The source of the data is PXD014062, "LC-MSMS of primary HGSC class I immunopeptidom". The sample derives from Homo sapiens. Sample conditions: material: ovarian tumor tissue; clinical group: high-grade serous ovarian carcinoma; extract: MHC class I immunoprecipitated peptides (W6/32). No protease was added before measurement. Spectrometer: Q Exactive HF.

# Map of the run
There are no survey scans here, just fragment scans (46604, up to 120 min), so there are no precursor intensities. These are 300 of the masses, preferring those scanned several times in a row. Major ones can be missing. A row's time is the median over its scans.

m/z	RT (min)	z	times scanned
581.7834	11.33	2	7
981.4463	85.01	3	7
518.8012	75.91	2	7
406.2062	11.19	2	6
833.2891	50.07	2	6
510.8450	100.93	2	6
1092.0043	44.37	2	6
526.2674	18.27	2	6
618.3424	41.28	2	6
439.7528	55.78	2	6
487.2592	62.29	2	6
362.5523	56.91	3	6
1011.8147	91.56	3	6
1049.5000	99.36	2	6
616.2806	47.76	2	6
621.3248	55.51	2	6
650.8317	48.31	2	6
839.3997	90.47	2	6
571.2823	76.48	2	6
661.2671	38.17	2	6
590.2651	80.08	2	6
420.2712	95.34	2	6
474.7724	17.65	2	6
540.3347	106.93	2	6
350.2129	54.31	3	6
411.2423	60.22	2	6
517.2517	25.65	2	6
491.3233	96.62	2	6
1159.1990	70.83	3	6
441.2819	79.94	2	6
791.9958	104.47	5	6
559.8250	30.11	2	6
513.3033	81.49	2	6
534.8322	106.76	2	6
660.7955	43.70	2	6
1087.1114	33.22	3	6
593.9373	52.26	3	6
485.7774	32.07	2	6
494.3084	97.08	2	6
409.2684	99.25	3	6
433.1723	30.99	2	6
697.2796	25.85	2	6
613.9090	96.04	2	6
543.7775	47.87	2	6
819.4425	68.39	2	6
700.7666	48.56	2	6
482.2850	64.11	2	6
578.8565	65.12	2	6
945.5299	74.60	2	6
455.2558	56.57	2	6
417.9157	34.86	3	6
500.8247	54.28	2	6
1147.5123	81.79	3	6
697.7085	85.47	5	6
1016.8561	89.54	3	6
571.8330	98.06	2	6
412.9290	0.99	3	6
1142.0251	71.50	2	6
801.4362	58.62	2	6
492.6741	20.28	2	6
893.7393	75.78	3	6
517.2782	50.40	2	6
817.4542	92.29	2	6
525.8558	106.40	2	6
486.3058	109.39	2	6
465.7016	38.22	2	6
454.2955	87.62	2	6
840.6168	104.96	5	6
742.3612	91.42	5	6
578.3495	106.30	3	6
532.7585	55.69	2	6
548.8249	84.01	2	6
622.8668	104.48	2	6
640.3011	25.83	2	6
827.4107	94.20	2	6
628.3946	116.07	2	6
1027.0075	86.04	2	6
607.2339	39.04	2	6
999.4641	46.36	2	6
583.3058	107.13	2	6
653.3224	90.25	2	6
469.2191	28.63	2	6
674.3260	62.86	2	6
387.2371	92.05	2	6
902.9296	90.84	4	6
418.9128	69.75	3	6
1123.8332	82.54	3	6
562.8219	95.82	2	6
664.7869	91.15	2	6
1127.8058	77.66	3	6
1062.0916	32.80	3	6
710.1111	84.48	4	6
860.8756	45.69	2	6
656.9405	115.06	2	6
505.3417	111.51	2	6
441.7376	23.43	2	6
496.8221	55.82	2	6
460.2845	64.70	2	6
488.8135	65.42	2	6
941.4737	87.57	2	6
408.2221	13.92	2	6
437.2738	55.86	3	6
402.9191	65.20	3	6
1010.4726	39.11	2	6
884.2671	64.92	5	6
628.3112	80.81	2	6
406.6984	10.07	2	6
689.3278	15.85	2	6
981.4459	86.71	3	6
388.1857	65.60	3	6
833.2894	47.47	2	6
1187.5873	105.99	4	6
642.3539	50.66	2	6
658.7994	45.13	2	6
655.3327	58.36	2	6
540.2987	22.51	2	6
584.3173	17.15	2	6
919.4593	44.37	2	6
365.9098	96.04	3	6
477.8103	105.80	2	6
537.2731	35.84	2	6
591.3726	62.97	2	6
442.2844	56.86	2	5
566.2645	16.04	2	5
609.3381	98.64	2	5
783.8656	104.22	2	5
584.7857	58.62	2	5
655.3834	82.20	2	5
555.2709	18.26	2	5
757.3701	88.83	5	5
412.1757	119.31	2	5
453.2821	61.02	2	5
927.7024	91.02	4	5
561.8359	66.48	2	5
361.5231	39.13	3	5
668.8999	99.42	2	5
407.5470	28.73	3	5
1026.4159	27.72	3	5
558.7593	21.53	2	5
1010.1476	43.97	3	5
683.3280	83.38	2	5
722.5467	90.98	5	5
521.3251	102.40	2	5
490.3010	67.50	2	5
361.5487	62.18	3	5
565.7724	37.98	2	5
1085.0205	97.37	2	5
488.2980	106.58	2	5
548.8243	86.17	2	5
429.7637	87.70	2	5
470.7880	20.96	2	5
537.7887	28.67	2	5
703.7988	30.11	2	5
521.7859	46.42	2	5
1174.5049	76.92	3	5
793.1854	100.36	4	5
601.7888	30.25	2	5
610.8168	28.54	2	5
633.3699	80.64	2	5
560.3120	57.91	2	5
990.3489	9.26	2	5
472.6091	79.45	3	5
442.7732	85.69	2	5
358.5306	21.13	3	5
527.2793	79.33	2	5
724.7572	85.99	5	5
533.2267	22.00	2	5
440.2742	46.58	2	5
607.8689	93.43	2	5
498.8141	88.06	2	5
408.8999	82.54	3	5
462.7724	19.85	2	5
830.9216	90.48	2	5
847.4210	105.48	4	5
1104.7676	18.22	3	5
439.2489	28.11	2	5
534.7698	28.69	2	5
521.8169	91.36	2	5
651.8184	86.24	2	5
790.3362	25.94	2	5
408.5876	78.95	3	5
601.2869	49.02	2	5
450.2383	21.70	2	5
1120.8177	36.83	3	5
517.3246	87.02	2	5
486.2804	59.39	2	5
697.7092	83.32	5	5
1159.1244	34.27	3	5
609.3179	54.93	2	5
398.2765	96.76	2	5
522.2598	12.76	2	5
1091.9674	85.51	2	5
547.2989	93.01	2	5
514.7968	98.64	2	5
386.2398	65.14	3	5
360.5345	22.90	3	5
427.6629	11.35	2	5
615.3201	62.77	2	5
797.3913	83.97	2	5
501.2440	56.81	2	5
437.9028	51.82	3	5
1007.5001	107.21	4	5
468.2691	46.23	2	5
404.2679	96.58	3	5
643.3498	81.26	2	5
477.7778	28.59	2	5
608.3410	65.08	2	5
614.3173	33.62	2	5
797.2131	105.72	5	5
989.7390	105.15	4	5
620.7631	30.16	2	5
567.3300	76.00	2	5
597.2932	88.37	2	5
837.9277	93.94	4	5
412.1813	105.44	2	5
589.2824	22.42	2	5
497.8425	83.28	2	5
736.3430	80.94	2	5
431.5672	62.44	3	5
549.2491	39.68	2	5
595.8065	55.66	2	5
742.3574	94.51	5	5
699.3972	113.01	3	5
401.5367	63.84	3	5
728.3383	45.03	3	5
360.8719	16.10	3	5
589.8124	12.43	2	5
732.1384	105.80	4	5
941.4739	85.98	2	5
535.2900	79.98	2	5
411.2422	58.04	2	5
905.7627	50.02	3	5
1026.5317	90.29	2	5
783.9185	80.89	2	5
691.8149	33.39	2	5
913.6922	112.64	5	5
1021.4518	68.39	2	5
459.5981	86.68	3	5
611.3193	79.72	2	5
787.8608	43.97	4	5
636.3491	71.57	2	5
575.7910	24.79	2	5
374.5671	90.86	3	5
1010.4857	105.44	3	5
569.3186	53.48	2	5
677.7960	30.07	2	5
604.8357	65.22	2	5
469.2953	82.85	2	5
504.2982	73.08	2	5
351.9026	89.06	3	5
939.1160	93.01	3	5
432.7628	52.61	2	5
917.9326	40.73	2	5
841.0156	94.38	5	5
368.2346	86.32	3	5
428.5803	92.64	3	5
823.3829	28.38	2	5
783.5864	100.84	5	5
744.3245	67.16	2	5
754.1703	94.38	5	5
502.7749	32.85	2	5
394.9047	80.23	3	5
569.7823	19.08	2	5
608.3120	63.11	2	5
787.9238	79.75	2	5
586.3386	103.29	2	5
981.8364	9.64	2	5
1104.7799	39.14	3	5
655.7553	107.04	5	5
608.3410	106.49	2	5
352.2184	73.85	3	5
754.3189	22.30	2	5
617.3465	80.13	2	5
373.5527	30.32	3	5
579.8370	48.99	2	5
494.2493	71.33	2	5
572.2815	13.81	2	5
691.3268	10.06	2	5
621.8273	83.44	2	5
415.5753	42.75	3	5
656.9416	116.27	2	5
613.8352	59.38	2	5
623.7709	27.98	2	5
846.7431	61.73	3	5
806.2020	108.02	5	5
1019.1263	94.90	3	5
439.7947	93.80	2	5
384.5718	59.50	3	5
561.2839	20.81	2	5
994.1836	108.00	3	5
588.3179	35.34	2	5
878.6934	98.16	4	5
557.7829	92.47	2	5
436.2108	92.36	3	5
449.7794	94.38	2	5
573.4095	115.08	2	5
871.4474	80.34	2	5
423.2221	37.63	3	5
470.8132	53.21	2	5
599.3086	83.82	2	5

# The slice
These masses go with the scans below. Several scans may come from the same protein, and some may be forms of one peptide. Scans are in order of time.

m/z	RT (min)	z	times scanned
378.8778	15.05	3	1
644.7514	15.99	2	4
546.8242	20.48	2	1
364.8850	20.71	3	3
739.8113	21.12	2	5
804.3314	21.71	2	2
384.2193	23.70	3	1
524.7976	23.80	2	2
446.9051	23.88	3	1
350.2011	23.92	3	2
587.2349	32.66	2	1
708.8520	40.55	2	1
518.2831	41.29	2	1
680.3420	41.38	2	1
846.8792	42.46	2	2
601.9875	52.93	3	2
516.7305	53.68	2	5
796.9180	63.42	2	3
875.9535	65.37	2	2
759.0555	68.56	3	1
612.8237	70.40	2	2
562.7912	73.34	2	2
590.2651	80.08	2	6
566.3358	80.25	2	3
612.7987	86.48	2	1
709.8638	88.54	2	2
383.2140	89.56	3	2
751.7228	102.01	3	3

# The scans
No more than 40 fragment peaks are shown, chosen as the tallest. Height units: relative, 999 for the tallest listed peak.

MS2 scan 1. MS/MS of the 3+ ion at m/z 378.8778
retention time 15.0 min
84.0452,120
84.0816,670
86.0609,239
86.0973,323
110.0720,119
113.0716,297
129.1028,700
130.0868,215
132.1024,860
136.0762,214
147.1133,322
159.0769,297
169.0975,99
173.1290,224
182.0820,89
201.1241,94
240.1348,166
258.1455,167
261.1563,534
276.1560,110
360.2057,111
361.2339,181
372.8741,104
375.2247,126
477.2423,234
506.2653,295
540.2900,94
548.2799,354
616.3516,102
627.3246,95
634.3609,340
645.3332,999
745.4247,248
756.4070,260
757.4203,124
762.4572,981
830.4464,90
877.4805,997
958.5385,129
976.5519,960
Peptide: GTVDKKMVEK
Confidence: confident
Identified fragments:
mz,ion
877.4805,y7
762.4572,y6
976.5519,y8
129.1028,y1-H2O
84.0816,imm. K-NH3
634.3609,y5
147.1133,y1
159.0769,b2
506.2653,y4
745.4247,y6-NH3
173.1290,TV-CO internal
130.0868,y1-NH3
258.1455,b3
240.1348,b3-H2O
958.5385,y8-H2O
375.2247,y3
84.0452,imm. E-H2O
276.1560,y2
372.8741,precursor-H2O+++
616.3516,y5-H2O
201.1241,TV internal

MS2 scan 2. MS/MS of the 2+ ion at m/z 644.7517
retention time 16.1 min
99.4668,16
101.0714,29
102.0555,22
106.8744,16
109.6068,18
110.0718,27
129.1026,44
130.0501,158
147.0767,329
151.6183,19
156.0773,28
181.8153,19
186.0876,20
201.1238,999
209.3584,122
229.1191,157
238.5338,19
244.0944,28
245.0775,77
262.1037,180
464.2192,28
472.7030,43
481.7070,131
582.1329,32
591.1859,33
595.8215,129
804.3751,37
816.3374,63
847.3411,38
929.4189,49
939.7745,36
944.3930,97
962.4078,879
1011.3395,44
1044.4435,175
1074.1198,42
Peptide: unassigned

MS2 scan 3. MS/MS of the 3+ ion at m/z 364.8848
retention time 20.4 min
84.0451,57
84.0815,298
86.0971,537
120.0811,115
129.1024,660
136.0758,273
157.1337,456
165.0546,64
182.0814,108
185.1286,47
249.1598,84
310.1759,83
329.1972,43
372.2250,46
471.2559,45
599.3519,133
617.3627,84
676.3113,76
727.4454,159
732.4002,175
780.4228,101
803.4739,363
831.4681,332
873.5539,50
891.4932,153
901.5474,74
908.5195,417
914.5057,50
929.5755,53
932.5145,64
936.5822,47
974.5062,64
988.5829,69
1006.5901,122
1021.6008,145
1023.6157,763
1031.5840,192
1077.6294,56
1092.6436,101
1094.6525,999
Peptide: AIKDKQVKY
Confidence: confident
Identified fragments:
mz,ion
86.0971,imm. L/I
157.1337,a2
908.5195,y7
84.0815,imm. K-NH3
136.0758,imm. Y
891.4932,y7-NH3
1021.6008,y8
182.0814,y1
780.4228,y6
1092.6436,precursor
310.1759,y2
84.0451,imm. Q-NH3
185.1286,b2
372.2250,KDK internal
471.2559,DKQV internal

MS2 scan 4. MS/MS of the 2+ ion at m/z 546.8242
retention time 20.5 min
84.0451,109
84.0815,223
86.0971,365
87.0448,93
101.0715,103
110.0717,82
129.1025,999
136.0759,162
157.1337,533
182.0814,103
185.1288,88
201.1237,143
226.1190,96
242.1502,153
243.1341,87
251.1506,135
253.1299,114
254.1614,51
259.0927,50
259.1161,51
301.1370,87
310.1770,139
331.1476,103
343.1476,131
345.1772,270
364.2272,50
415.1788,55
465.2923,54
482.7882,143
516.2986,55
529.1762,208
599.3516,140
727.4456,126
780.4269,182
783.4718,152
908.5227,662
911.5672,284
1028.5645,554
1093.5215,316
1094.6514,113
Same neutral mass as scan 3, in a different charge state and at about the same time. Recurring here: scan 3's b2, y1, y2, y6 and y7.
Peptide: AIKDKQVKY
Confidence: confident
Identified fragments:
mz,ion
908.5227,y7
157.1337,a2
86.0971,imm. L/I
911.5672,b8
84.0815,imm. K-NH3
780.4269,y6
136.0759,imm. Y
783.4718,b7
310.1770,y2
84.0451,imm. Q-NH3
182.0814,y1
101.0715,imm. Q
185.1288,b2

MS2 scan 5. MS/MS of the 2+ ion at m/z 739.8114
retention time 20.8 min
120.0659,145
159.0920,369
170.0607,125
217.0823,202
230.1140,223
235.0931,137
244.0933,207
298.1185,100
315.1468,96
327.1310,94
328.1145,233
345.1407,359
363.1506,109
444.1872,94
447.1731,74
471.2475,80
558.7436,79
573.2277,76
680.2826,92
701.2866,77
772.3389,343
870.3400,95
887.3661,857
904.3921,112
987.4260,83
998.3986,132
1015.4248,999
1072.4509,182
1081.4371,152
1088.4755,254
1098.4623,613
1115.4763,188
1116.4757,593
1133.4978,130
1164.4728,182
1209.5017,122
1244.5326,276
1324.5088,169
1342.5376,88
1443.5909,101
Peptide: WQRDGEDQTQDT
Confidence: confident
Identified fragments:
mz,ion
1015.4248,b8
887.3661,b7
1098.4623,b9-H2O
1116.4757,b9
159.0920,imm. W
345.1407,y3-H2O
772.3389,b6
1244.5326,b10
1088.4755,a9
230.1140,QT internal
244.0933,DQ internal
217.0823,y2-H2O
1164.4728,y10
120.0659,y1
235.0931,y2
998.3986,b8-NH3
363.1506,y3
298.1185,b2-NH3
315.1468,b2
870.3400,b7-NH3
444.1872,b7++
680.2826,b11++
1342.5376,b11-NH3
987.4260,a8
471.2475,b3
558.7436,b9++
447.1731,y4-NH3

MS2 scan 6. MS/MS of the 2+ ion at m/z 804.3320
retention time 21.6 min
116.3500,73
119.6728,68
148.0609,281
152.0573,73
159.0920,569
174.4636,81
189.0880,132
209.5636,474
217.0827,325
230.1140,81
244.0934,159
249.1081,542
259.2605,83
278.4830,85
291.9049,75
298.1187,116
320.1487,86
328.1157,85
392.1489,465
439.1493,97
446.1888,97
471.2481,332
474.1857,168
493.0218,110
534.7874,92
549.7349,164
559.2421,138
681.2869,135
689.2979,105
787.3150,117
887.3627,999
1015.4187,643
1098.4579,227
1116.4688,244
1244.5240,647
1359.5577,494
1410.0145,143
Against scan 5, the neutral mass is about 129.04 Da heavier. The peaks in common include that scan's b3, b7, b8, b9 and b10. Moved by the same mass: that scan's y1 to 249.1081 (y2 here).
Peptide: WQRDGEDQTQDTE
Confidence: confident
Identified fragments:
mz,ion
887.3627,b7
1244.5240,b10
1015.4187,b8
159.0920,imm. W
249.1081,y2
1359.5577,b11
471.2481,b3
217.0827,DT internal
148.0609,y1
1116.4688,b9
1098.4579,b9-H2O
474.1857,y4-H2O
549.7349,b9-H2O++
244.0934,DQ internal
189.0880,DT-CO internal
298.1187,b2-NH3
446.1888,TQDT internal
230.1140,QT internal

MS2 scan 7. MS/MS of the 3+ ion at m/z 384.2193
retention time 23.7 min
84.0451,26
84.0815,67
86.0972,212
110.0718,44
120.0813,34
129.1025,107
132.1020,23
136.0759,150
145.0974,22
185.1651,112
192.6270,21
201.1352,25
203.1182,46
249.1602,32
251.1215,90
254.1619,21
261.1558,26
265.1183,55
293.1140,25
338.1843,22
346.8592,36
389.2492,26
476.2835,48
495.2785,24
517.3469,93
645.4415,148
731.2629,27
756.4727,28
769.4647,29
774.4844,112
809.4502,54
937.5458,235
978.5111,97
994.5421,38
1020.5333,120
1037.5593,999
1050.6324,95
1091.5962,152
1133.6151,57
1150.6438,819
Peptide: RARQYSTRL
Confidence: fairly confident
Identified fragments:
mz,ion
1150.6438,precursor
86.0972,imm. L/I
136.0759,imm. Y
476.2835,y4
994.5421,y8
84.0451,imm. Q-NH3
389.2492,y3
495.2785,b4-NH3
132.1020,y1
338.1843,b5++
192.6270,b3++
Probable co-eluting peptide: VIYEKTIRK/3 at m/z 383.90, with y4 517.3469, y5 645.4415, y6 774.4844, y7 937.5458, y8 1050.6324

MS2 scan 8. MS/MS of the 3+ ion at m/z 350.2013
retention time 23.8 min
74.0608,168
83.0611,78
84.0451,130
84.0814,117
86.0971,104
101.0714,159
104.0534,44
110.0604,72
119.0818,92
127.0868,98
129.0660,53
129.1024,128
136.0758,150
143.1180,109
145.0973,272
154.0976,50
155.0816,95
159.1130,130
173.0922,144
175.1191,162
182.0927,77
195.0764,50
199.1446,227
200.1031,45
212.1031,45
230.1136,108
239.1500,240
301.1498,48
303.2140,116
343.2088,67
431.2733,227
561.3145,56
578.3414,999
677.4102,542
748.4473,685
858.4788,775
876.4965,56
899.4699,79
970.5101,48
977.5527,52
Peptide: ATQAVFQKR
Confidence: confident
Identified fragments:
mz,ion
578.3414,y4
748.4473,y6
677.4102,y5
145.0973,a2
431.2733,y3
74.0608,imm. T
175.1191,y1
101.0714,imm. Q
173.0922,b2
84.0451,imm. Q-NH3
84.0814,imm. K-NH3
303.2140,y2
230.1136,TQ internal
155.0816,b2-H2O
561.3145,y4-NH3
977.5527,y8
301.1498,b3
200.1031,QA internal
212.1031,TQ-H2O internal

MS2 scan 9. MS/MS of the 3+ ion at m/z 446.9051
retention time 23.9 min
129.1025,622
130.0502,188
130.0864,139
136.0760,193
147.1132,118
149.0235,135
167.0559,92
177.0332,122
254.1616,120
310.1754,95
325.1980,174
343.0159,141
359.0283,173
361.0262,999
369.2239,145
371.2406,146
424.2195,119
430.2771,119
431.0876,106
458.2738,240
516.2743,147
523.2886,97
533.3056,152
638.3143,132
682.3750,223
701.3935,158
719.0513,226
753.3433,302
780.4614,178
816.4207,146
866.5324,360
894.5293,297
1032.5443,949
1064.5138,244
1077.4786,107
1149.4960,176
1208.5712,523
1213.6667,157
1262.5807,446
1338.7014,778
Peptide: RTLSKDDVNYK
Confidence: confident
Identified fragments:
mz,ion
1338.7014,precursor
129.1025,y1-H2O
753.3433,y6
458.2738,b4
136.0760,imm. Y
701.3935,b6
371.2406,b3
816.4207,b7
130.0864,y1-NH3
638.3143,y5
430.2771,a4
424.2195,y3
147.1132,y1
523.2886,y4
310.1754,y2

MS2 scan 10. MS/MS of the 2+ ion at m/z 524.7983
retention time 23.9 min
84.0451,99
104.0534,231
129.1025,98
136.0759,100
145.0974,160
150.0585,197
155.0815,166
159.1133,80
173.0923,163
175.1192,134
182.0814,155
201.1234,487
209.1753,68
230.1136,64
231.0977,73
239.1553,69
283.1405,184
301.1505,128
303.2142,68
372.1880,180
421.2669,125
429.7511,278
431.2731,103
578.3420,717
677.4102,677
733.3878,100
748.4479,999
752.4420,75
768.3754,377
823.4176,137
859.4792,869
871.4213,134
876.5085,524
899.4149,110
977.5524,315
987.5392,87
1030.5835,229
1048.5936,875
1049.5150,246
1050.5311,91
The same neutral mass as scan 8, at another charge and at about the same time. Recurring here: that scan's b3, y1, y2, y3, y4, y5, y6 and y8.
Peptide: ATQAVFQKR
Confidence: confident
Identified fragments:
mz,ion
748.4479,y6
1048.5936,precursor
859.4792,y7-NH3
578.3420,y4
677.4102,y5
876.5085,y7
977.5524,y8
283.1405,b3-H2O
372.1880,b4
155.0815,b2-H2O
173.0923,b2
145.0974,a2
175.1192,y1
301.1505,b3
431.2731,y3
84.0451,imm. Q-NH3
303.2142,y2
230.1136,TQ internal

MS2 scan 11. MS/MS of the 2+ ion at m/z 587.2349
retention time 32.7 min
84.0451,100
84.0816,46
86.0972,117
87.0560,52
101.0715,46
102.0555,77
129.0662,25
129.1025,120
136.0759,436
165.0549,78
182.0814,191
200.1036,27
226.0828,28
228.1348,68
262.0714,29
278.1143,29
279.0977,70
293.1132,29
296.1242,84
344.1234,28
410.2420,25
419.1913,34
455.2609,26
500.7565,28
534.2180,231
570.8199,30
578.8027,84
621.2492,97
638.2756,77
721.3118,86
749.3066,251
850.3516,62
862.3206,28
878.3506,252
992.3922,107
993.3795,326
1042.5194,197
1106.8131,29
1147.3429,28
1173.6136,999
Peptide: RMMDSQENY
Confidence: confident
Identified fragments:
mz,ion
136.0759,imm. Y
878.3506,b7
749.3066,b6
534.2180,b4
182.0814,y1
992.3922,b8
84.0451,imm. E-H2O
621.2492,b5
721.3118,a6
296.1242,y2
102.0555,imm. E
279.0977,y2-NH3
850.3516,a7
87.0560,imm. N
101.0715,imm. Q
419.1913,b3
278.1143,y2-H2O

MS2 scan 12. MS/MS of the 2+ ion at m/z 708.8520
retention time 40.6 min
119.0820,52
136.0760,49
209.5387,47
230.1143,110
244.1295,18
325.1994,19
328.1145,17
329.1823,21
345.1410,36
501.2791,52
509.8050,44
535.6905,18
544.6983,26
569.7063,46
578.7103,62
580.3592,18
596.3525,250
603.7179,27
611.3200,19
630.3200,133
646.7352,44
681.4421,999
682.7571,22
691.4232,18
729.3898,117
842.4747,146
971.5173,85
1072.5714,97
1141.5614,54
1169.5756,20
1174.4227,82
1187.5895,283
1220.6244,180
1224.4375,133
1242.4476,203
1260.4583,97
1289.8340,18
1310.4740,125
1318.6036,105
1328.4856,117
Peptide: TQDTELVETRPAG
Confidence: confident
Identified fragments:
mz,ion
1187.5895,y11
842.4747,y8
630.3200,y6
729.3898,y7
230.1143,b2
1072.5714,y10
971.5173,y9
501.2791,y5
345.1410,b3
1169.5756,y11-H2O
325.1994,RPA internal
244.1295,y3
328.1145,b3-NH3

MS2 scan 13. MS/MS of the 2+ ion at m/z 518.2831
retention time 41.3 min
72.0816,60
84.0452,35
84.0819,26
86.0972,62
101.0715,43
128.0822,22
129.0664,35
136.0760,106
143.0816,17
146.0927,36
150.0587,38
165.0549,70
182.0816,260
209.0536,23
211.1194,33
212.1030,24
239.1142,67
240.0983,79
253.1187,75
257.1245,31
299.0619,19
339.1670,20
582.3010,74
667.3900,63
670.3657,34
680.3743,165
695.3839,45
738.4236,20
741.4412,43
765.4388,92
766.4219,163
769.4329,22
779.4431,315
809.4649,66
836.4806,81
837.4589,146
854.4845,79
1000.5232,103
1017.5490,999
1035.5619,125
Peptide: QQVSRIAAY
Confidence: confident
Identified fragments:
mz,ion
779.4431,y7
182.0816,y1
680.3743,y6
766.4219,b7-NH3
837.4589,b8-NH3
1035.5619,precursor
136.0760,imm. Y
765.4388,b7-H2O
836.4806,b8-H2O
240.0983,b2-NH3
854.4845,b8
253.1187,y2
582.3010,b5-NH3
239.1142,b2-H2O
86.0972,imm. L/I
72.0816,imm. V
695.3839,b6-NH3
101.0715,a1
84.0452,imm. Q-NH3
257.1245,b2
339.1670,b3-NH3
143.0816,AA internal

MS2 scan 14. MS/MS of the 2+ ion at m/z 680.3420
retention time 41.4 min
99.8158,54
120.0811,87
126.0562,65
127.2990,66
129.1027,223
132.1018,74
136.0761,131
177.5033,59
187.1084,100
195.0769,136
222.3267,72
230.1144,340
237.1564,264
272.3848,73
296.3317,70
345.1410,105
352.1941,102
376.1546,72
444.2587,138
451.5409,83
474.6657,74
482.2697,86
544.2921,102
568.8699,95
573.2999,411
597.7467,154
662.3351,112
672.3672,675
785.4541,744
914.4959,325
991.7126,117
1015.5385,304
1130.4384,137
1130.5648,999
Relative to scan 12, the neutral mass is about 57.02 Da lighter. The peaks in common include that scan's b2 and b3. Shifted by that mass: that scan's y3 to 187.1084 (y2 here), y5 to 444.2587 (y4 here), y6 to 573.2999 (y5 here), y7 to 672.3672 (y6 here), y8 to 785.4541 (y7 here).
Peptide: TQDTELVETRPA
Confidence: confident
Identified fragments:
mz,ion
1130.5648,y10
785.4541,y7
672.3672,y6
573.2999,y5
230.1144,b2
914.4959,y8
1015.5385,y9
444.2587,y4
345.1410,b3
187.1084,y2

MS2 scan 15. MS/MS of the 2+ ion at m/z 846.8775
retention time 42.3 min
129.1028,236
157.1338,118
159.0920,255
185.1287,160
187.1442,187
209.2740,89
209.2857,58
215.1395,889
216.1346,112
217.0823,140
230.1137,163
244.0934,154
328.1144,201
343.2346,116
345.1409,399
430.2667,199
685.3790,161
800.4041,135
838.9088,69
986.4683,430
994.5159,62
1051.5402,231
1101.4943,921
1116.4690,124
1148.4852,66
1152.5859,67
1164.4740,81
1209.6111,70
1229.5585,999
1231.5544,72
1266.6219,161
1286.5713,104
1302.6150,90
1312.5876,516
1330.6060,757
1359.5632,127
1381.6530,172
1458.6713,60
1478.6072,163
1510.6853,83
Against scan 5, the neutral mass is about 214.13 Da heavier. The peaks in common include scan 5's y10. Shifted by that mass: that scan's b3 to 685.3790 (b5 here), b6 to 986.4683 (b8 here), b7 to 1101.4943 (b9 here), b8 to 1229.5585 (b10 here), b9 to 1330.6060 (b11 here).
Peptide: LTWQRDGEDQTQDT
Confidence: confident
Identified fragments:
mz,ion
1229.5585,b10
1101.4943,b9
215.1395,b2
1330.6060,b11
1312.5876,b11-H2O
986.4683,b8
345.1409,y3-H2O
159.0920,imm. W
187.1442,a2
230.1137,QT internal
1478.6072,y12
685.3790,b5
244.0934,DQ internal
217.0823,y2-H2O
800.4041,b6
1302.6150,a11
1164.4740,y10
1458.6713,b12

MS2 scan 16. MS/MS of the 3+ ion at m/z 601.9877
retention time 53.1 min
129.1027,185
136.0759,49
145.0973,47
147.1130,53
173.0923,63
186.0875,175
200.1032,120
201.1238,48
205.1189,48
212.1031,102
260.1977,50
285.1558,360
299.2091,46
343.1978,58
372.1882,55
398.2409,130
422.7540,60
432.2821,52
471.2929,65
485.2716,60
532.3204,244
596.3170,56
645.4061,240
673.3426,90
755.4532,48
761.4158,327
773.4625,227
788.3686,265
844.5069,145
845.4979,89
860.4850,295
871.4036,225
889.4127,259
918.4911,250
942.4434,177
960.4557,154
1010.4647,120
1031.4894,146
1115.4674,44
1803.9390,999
Peptide: RSWTAADTAAQITQRK
Confidence: confident
Identified fragments:
mz,ion
1803.9390,precursor
788.3686,b7
889.4127,b8
532.3204,y4
645.4061,y5
773.4625,y6
871.4036,b8-H2O
129.1027,y1-H2O
942.4434,b9-H2O
960.4557,b9
1031.4894,b10
844.5069,y7
673.3426,b6
422.7540,y7++
343.1978,QIT internal
596.3170,precursor-NH3+++
372.1882,TAAQ internal
147.1130,y1
755.4532,y6-H2O

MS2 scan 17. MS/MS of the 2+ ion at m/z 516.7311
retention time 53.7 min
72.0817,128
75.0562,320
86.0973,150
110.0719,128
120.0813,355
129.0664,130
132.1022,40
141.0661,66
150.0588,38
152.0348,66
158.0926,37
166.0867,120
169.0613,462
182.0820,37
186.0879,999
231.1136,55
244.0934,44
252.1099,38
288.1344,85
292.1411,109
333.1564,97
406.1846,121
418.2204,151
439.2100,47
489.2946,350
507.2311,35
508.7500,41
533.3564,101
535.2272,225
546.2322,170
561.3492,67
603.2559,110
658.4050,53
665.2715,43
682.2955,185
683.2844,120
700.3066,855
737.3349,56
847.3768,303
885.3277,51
Peptide: GQFPGHNEF
Confidence: confident
Identified fragments:
mz,ion
186.0879,b2
700.3066,y6
169.0613,b2-NH3
120.0813,imm. F
847.3768,y7
535.2272,PGHNE internal
682.2955,y6-H2O
546.2322,y4
110.0719,imm. H
406.1846,PGHN internal
683.2844,y6-NH3
166.0867,y1
603.2559,y5
292.1411,PGH internal
333.1564,b3
439.2100,FPGH internal
244.0934,NE internal
252.1099,HN internal
158.0926,a2

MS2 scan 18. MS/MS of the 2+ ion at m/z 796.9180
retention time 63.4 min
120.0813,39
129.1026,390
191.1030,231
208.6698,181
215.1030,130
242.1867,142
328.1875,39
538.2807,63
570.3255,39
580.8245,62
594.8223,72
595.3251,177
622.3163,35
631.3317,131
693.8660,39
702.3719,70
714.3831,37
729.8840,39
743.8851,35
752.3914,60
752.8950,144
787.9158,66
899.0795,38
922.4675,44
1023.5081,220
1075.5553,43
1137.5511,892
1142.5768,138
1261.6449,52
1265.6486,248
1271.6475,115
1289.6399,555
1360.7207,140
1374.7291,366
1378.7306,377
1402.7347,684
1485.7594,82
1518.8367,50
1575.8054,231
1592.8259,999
Peptide: VDLKNTGREEFLTA
Confidence: confident
Identified fragments:
mz,ion
1592.8259,precursor
1137.5511,y10
1402.7347,b12
1289.6399,b11
1378.7306,y12
1374.7291,a12
1265.6486,y11
191.1030,y2
1023.5081,y9
242.1867,LK internal
1360.7207,y12-H2O
1142.5768,b10
215.1030,b2
1271.6475,b11-H2O
1485.7594,b13-H2O
787.9158,precursor-H2O++
752.3914,b13++
922.4675,y8
570.3255,b5
120.0813,imm. F
328.1875,b3
743.8851,b13-NH3++

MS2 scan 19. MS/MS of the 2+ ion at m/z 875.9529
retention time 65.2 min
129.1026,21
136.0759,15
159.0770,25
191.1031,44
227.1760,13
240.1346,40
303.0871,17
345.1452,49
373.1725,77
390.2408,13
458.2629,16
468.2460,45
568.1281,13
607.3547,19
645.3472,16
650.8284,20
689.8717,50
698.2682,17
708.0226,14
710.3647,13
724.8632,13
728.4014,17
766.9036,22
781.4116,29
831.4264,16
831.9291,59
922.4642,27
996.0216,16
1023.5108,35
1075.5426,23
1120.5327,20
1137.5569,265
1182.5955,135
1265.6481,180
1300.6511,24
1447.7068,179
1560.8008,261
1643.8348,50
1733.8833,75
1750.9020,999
Relative to scan 18, this peptide measures about 158.07 Da heavier. Shared peaks include scan 18's y2, y8, y9, y10 and y11. Moved by the same mass: scan 18's b2 to 373.1725 (b4 here), b5 to 728.4014 (b7 here), b10 to 1300.6511 (b12 here), b11 to 1447.7068 (b13 here), b12 to 1560.8008 (b14 here).
Peptide: ASVDLKNTGREEFLTA
Confidence: confident
Identified fragments:
mz,ion
1750.9020,precursor
1137.5569,y10
1560.8008,b14
1265.6481,y11
1447.7068,b13
373.1725,b4
831.9291,y15-NH3++
1643.8348,b15-H2O
689.8717,y12++
468.2460,b5-H2O
191.1031,y2
240.1346,b3-H2O
1023.5108,y9
922.4642,y8
159.0770,b2
1300.6511,b12
1120.5327,y10-NH3
650.8284,b12++
728.4014,b7
831.4264,b15++

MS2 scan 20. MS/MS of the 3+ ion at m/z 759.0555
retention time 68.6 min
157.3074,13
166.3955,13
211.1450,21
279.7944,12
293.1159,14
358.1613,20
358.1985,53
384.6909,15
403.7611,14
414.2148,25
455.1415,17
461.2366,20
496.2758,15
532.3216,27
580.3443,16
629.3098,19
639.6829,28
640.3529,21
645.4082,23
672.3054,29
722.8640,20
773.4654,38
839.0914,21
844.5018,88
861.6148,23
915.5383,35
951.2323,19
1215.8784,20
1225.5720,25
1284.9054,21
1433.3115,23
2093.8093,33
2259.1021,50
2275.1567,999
Relative to scan 16, this peptide measures about 471.20 Da heavier. Shared peaks include that scan's y4, y5, y6 and y7.
Peptide: NEDLRSWTAADTAAQITQRK
Confidence: fairly confident
Identified fragments:
mz,ion
2275.1567,precursor
844.5018,y7
773.4654,y6
915.5383,y8
672.3054,b12-NH3++
639.6829,y17+++
532.3216,y4
645.4082,y5

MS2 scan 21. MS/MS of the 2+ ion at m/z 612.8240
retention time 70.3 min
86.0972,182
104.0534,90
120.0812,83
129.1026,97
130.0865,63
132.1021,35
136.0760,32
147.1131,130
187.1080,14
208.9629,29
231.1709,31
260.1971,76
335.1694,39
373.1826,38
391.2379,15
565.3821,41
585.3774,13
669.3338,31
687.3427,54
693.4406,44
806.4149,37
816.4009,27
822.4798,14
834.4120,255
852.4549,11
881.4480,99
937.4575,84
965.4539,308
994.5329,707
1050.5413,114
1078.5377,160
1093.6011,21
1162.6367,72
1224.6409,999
Peptide: RTDNISFMLK
Confidence: confident
Identified fragments:
mz,ion
1224.6409,precursor
965.4539,b8
834.4120,b7
86.0972,imm. L/I
1078.5377,b9
147.1131,y1
1050.5413,a9
129.1026,y1-H2O
104.0534,imm. M
937.4575,a8
120.0812,imm. F
260.1971,y2
130.0865,y1-NH3
687.3427,b6
335.1694,b6-H2O++
373.1826,b3
806.4149,a7
669.3338,b6-H2O
816.4009,b7-H2O
391.2379,y3
Probable co-eluting peptide: IPRVVQEGDVL/2 at m/z 612.85, with y1 132.1021, y2 231.1709, b5 565.3821, b6 693.4406, b7 822.4798, b9 994.5329, b10 1093.6011

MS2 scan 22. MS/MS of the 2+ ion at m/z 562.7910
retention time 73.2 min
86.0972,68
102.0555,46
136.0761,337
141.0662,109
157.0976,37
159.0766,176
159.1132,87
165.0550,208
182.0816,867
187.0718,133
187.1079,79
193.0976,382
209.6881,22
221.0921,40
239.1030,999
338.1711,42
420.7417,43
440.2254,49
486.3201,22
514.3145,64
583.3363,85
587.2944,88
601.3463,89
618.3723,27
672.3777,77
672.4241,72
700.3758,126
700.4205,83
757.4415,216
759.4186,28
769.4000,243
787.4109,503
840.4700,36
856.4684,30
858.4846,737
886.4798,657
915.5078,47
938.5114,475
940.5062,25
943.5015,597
Peptide: GEPRFISVGY
Confidence: confident
Identified fragments:
mz,ion
239.1030,y2
182.0816,y1
858.4846,a8
886.4798,b8
943.5015,b9
787.4109,b7
938.5114,y8
136.0761,imm. Y
769.4000,b7-H2O
159.0766,a2
187.0718,b2
700.3758,b6
601.3463,PRFIS internal
587.2944,b5
159.1132,SV-CO internal
187.1079,SV internal
86.0972,imm. L/I
514.3145,PRFI internal
440.2254,b4
915.5078,a9
102.0555,imm. E
338.1711,y3
221.0921,y2-H2O
157.0976,VG internal
759.4186,a7

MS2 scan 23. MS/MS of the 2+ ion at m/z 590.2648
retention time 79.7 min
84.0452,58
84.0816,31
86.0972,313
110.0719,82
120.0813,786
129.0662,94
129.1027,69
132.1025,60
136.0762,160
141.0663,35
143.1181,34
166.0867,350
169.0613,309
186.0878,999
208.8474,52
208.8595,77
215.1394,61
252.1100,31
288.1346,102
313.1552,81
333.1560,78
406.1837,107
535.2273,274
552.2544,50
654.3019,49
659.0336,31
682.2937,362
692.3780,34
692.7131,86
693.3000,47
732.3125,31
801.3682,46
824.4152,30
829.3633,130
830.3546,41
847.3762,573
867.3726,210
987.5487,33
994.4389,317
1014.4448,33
Relative to scan 17, this peptide measures about 147.07 Da heavier. Shared peaks include that scan's b2, b3 and y1. Moved by the same mass: scan 17's y4 to 693.3000 (y5 here), y6 to 847.3762 (y7 here), y7 to 994.4389 (y8 here).
Peptide: GQFPGHNEFF
Confidence: confident
Identified fragments:
mz,ion
186.0878,b2
120.0813,imm. F
847.3762,y7
682.2937,PGHNEF internal
166.0867,y1
994.4389,y8
169.0613,b2-NH3
535.2273,PGHNE internal
867.3726,b8
829.3633,y7-H2O
406.1837,PGHN internal
110.0719,imm. H
313.1552,y2
333.1560,b3
84.0452,imm. E-H2O
693.3000,y5
830.3546,y7-NH3
1014.4448,b9
252.1100,HN internal
732.3125,y6-H2O

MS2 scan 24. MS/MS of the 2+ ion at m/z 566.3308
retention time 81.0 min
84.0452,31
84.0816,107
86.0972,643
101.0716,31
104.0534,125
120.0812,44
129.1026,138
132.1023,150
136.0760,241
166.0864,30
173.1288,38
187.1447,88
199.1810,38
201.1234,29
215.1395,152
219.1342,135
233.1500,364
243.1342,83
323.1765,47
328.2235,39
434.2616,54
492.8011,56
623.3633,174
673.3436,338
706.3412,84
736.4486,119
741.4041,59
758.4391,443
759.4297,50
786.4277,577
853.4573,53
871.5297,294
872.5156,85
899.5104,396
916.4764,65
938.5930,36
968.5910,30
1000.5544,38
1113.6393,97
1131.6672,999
Peptide: YPRQQLLTL
Confidence: fairly confident
Identified fragments:
mz,ion
86.0972,imm. L/I
786.4277,b6
899.5104,b7
233.1500,y2
673.3436,b5
871.5297,y7
136.0760,imm. Y
623.3633,PRQQL internal
215.1395,y2-H2O
132.1023,y1
736.4486,PRQQLL internal
328.2235,y3-H2O
1000.5544,b8
84.0452,imm. Q-NH3
101.0716,imm. Q
968.5910,y8

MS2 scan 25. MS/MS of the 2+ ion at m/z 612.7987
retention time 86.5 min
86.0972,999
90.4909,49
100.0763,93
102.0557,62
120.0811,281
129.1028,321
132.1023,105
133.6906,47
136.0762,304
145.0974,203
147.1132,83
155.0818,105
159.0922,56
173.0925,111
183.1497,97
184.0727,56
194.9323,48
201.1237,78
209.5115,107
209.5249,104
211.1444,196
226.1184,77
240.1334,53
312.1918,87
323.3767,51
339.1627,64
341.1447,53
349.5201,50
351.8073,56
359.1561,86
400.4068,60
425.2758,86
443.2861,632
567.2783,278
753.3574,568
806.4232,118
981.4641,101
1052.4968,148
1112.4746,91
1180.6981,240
Peptide: ATADIWGDFTK
Confidence: confident
Identified fragments:
mz,ion
86.0972,imm. L/I
753.3574,y6
129.1028,y1-H2O
120.0811,imm. F
567.2783,y5
145.0974,a2
1052.4968,y9
173.0925,b2
155.0818,b2-H2O
981.4641,y8
359.1561,b4
147.1132,y1
226.1184,b3-H2O
159.0922,imm. W
341.1447,b4-H2O

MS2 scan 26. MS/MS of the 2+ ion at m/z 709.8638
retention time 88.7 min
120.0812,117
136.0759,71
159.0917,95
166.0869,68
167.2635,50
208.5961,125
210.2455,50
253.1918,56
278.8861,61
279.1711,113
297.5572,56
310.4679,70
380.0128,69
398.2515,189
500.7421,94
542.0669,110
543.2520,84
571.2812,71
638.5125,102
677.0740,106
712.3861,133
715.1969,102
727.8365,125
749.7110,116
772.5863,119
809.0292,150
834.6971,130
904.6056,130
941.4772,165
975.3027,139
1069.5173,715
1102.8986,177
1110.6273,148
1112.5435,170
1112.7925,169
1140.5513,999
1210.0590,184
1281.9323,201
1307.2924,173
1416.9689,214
Peptide: RQIWQDNQALF
Confidence: confident
Identified fragments:
mz,ion
1140.5513,b9
1069.5173,b8
398.2515,b3
712.3861,b5
120.0812,imm. F
279.1711,y2
159.0917,imm. W
166.0869,y1

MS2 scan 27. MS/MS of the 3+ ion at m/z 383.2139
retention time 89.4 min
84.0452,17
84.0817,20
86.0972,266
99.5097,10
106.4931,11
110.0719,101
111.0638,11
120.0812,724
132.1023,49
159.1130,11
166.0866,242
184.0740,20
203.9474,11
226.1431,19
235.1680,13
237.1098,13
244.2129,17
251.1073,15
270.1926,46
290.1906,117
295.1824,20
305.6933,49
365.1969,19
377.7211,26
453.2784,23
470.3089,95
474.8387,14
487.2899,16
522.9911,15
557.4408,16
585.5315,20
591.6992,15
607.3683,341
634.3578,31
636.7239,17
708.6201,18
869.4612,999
Peptide: RIISHFDIF
Confidence: confident
Identified fragments:
mz,ion
869.4612,b7
120.0812,imm. F
607.3683,b5
86.0972,imm. L/I
166.0866,y1
110.0719,imm. H
470.3089,b4
270.1926,b2
377.7211,b6++
453.2784,b4-NH3
295.1824,b5-H2O++

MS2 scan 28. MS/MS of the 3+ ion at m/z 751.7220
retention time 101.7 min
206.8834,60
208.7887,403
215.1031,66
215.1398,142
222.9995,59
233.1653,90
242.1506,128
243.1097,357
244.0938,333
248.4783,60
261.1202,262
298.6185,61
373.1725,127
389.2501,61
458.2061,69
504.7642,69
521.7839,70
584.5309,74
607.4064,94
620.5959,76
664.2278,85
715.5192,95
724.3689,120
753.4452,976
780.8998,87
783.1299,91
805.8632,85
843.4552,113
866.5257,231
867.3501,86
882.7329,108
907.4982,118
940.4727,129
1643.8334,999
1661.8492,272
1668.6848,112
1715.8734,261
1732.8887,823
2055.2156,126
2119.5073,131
Peptide: ASVDLKNTGREEFLTAFLQN
Confidence: fairly confident
Identified fragments:
mz,ion
1643.8334,b15-H2O
1732.8887,b16
243.1097,y2-H2O
244.0938,y2-NH3
1661.8492,b15
261.1202,y2
1715.8734,b16-NH3
215.1398,LT internal
940.4727,b17++
242.1506,LQ internal
373.1725,b4
724.3689,b13++
780.8998,b14++
521.7839,b10++
215.1031,VD internal

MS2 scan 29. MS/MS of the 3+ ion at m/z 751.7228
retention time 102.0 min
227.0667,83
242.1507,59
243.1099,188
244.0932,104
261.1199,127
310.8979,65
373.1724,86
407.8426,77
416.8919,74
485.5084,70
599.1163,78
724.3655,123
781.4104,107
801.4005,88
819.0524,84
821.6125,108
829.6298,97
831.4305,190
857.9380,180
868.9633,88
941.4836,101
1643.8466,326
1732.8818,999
The same precursor as scan 28 and at about the same time. The peaks in common include scan 28's b4, b13++, b16 and y2.
Peptide: ASVDLKNTGREEFLTAFLQN
Confidence: fairly confident
Identified fragments:
mz,ion
1732.8818,b16
1643.8466,b15-H2O
831.4305,b15++
243.1099,y2-H2O
857.9380,b16-H2O++
261.1199,y2
724.3655,b13++
244.0932,y2-NH3
373.1724,b4
242.1507,LQ internal

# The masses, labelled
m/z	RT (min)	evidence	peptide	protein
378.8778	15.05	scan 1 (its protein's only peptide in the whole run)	GTVDKKMVEK	CBL (rests on one peptide)
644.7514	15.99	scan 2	unassigned	-
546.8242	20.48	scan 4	AIKDKQVKY	MORF4L1
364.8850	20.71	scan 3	AIKDKQVKY	MORF4L1
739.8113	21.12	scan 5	WQRDGEDQTQDT	HLA-B (or a close relative)
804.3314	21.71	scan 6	WQRDGEDQTQDTE	HLA-B (or a close relative)
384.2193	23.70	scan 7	RARQYSTRL	LAMTOR1
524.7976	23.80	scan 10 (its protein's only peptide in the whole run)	ATQAVFQKR	RABGGTA (rests on one peptide)
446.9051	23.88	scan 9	RTLSKDDVNYK	PTDSS1
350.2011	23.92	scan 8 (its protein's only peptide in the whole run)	ATQAVFQKR	RABGGTA (rests on one peptide)
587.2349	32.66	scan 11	RMMDSQENY	NCOA3
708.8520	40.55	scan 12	TQDTELVETRPAG	HLA-B (or a close relative)
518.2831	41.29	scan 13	QQVSRIAAY	LAMTOR1
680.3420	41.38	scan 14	TQDTELVETRPA	HLA-B (or a close relative)
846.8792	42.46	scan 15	LTWQRDGEDQTQDT	HLA-B (or a close relative)
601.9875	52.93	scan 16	RSWTAADTAAQITQRK	HLA-B (or a close relative)
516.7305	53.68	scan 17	GQFPGHNEF	CDC42EP3
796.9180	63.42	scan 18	VDLKNTGREEFLTA	FCGBP
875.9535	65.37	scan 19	ASVDLKNTGREEFLTA	FCGBP
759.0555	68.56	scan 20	NEDLRSWTAADTAAQITQRK	HLA-B (or a close relative)
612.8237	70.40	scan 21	RTDNISFMLK	JAK1
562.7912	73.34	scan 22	GEPRFISVGY	HLA-B (or a close relative)
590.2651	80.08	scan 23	GQFPGHNEFF	CDC42EP3
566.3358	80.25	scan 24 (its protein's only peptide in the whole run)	YPRQQLLTL	TRIP13 (rests on one peptide)
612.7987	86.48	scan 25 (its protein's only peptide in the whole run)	ATADIWGDFTK	NECAP2 (rests on one peptide)
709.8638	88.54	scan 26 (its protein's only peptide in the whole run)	RQIWQDNQALF	NELFB (rests on one peptide)
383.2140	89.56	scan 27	RIISHFDIF	PTDSS1
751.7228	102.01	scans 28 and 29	ASVDLKNTGREEFLTAFLQN	FCGBP

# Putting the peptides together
- Scans 5, 6, 12, 14, 15, 16, 20 and 22: 8 peptides of HLA class I histocompatibility antigen, B alpha chain (HLA-B, P01889). These scans cover residues 42-51, 151-170 and 239-261 of its 362 residues. Each could also come from a close relative.
- Scans 7 and 13: 2 peptides of Ragulator complex protein LAMTOR1 (LAMTOR1, Q6IAA8). These scans cover residues 84-92 and 130-138 of its 161 residues.
- Scans 9 and 27: 2 peptides of Phosphatidylserine synthase 1 (PTDSS1, P48651). These scans cover residues 8-18 and 160-168 of its 473 residues.
- Scans 17 and 23: 2 peptides of Cdc42 effector protein 3 (CDC42EP3, Q9UKI2). These scans cover residues 76-85 of its 254 residues.
- Scans 18, 19, 28 and 29: 3 peptides of IgGFc-binding protein (FCGBP, Q9Y6R7). These scans cover residues 24-43 of its 5405 residues.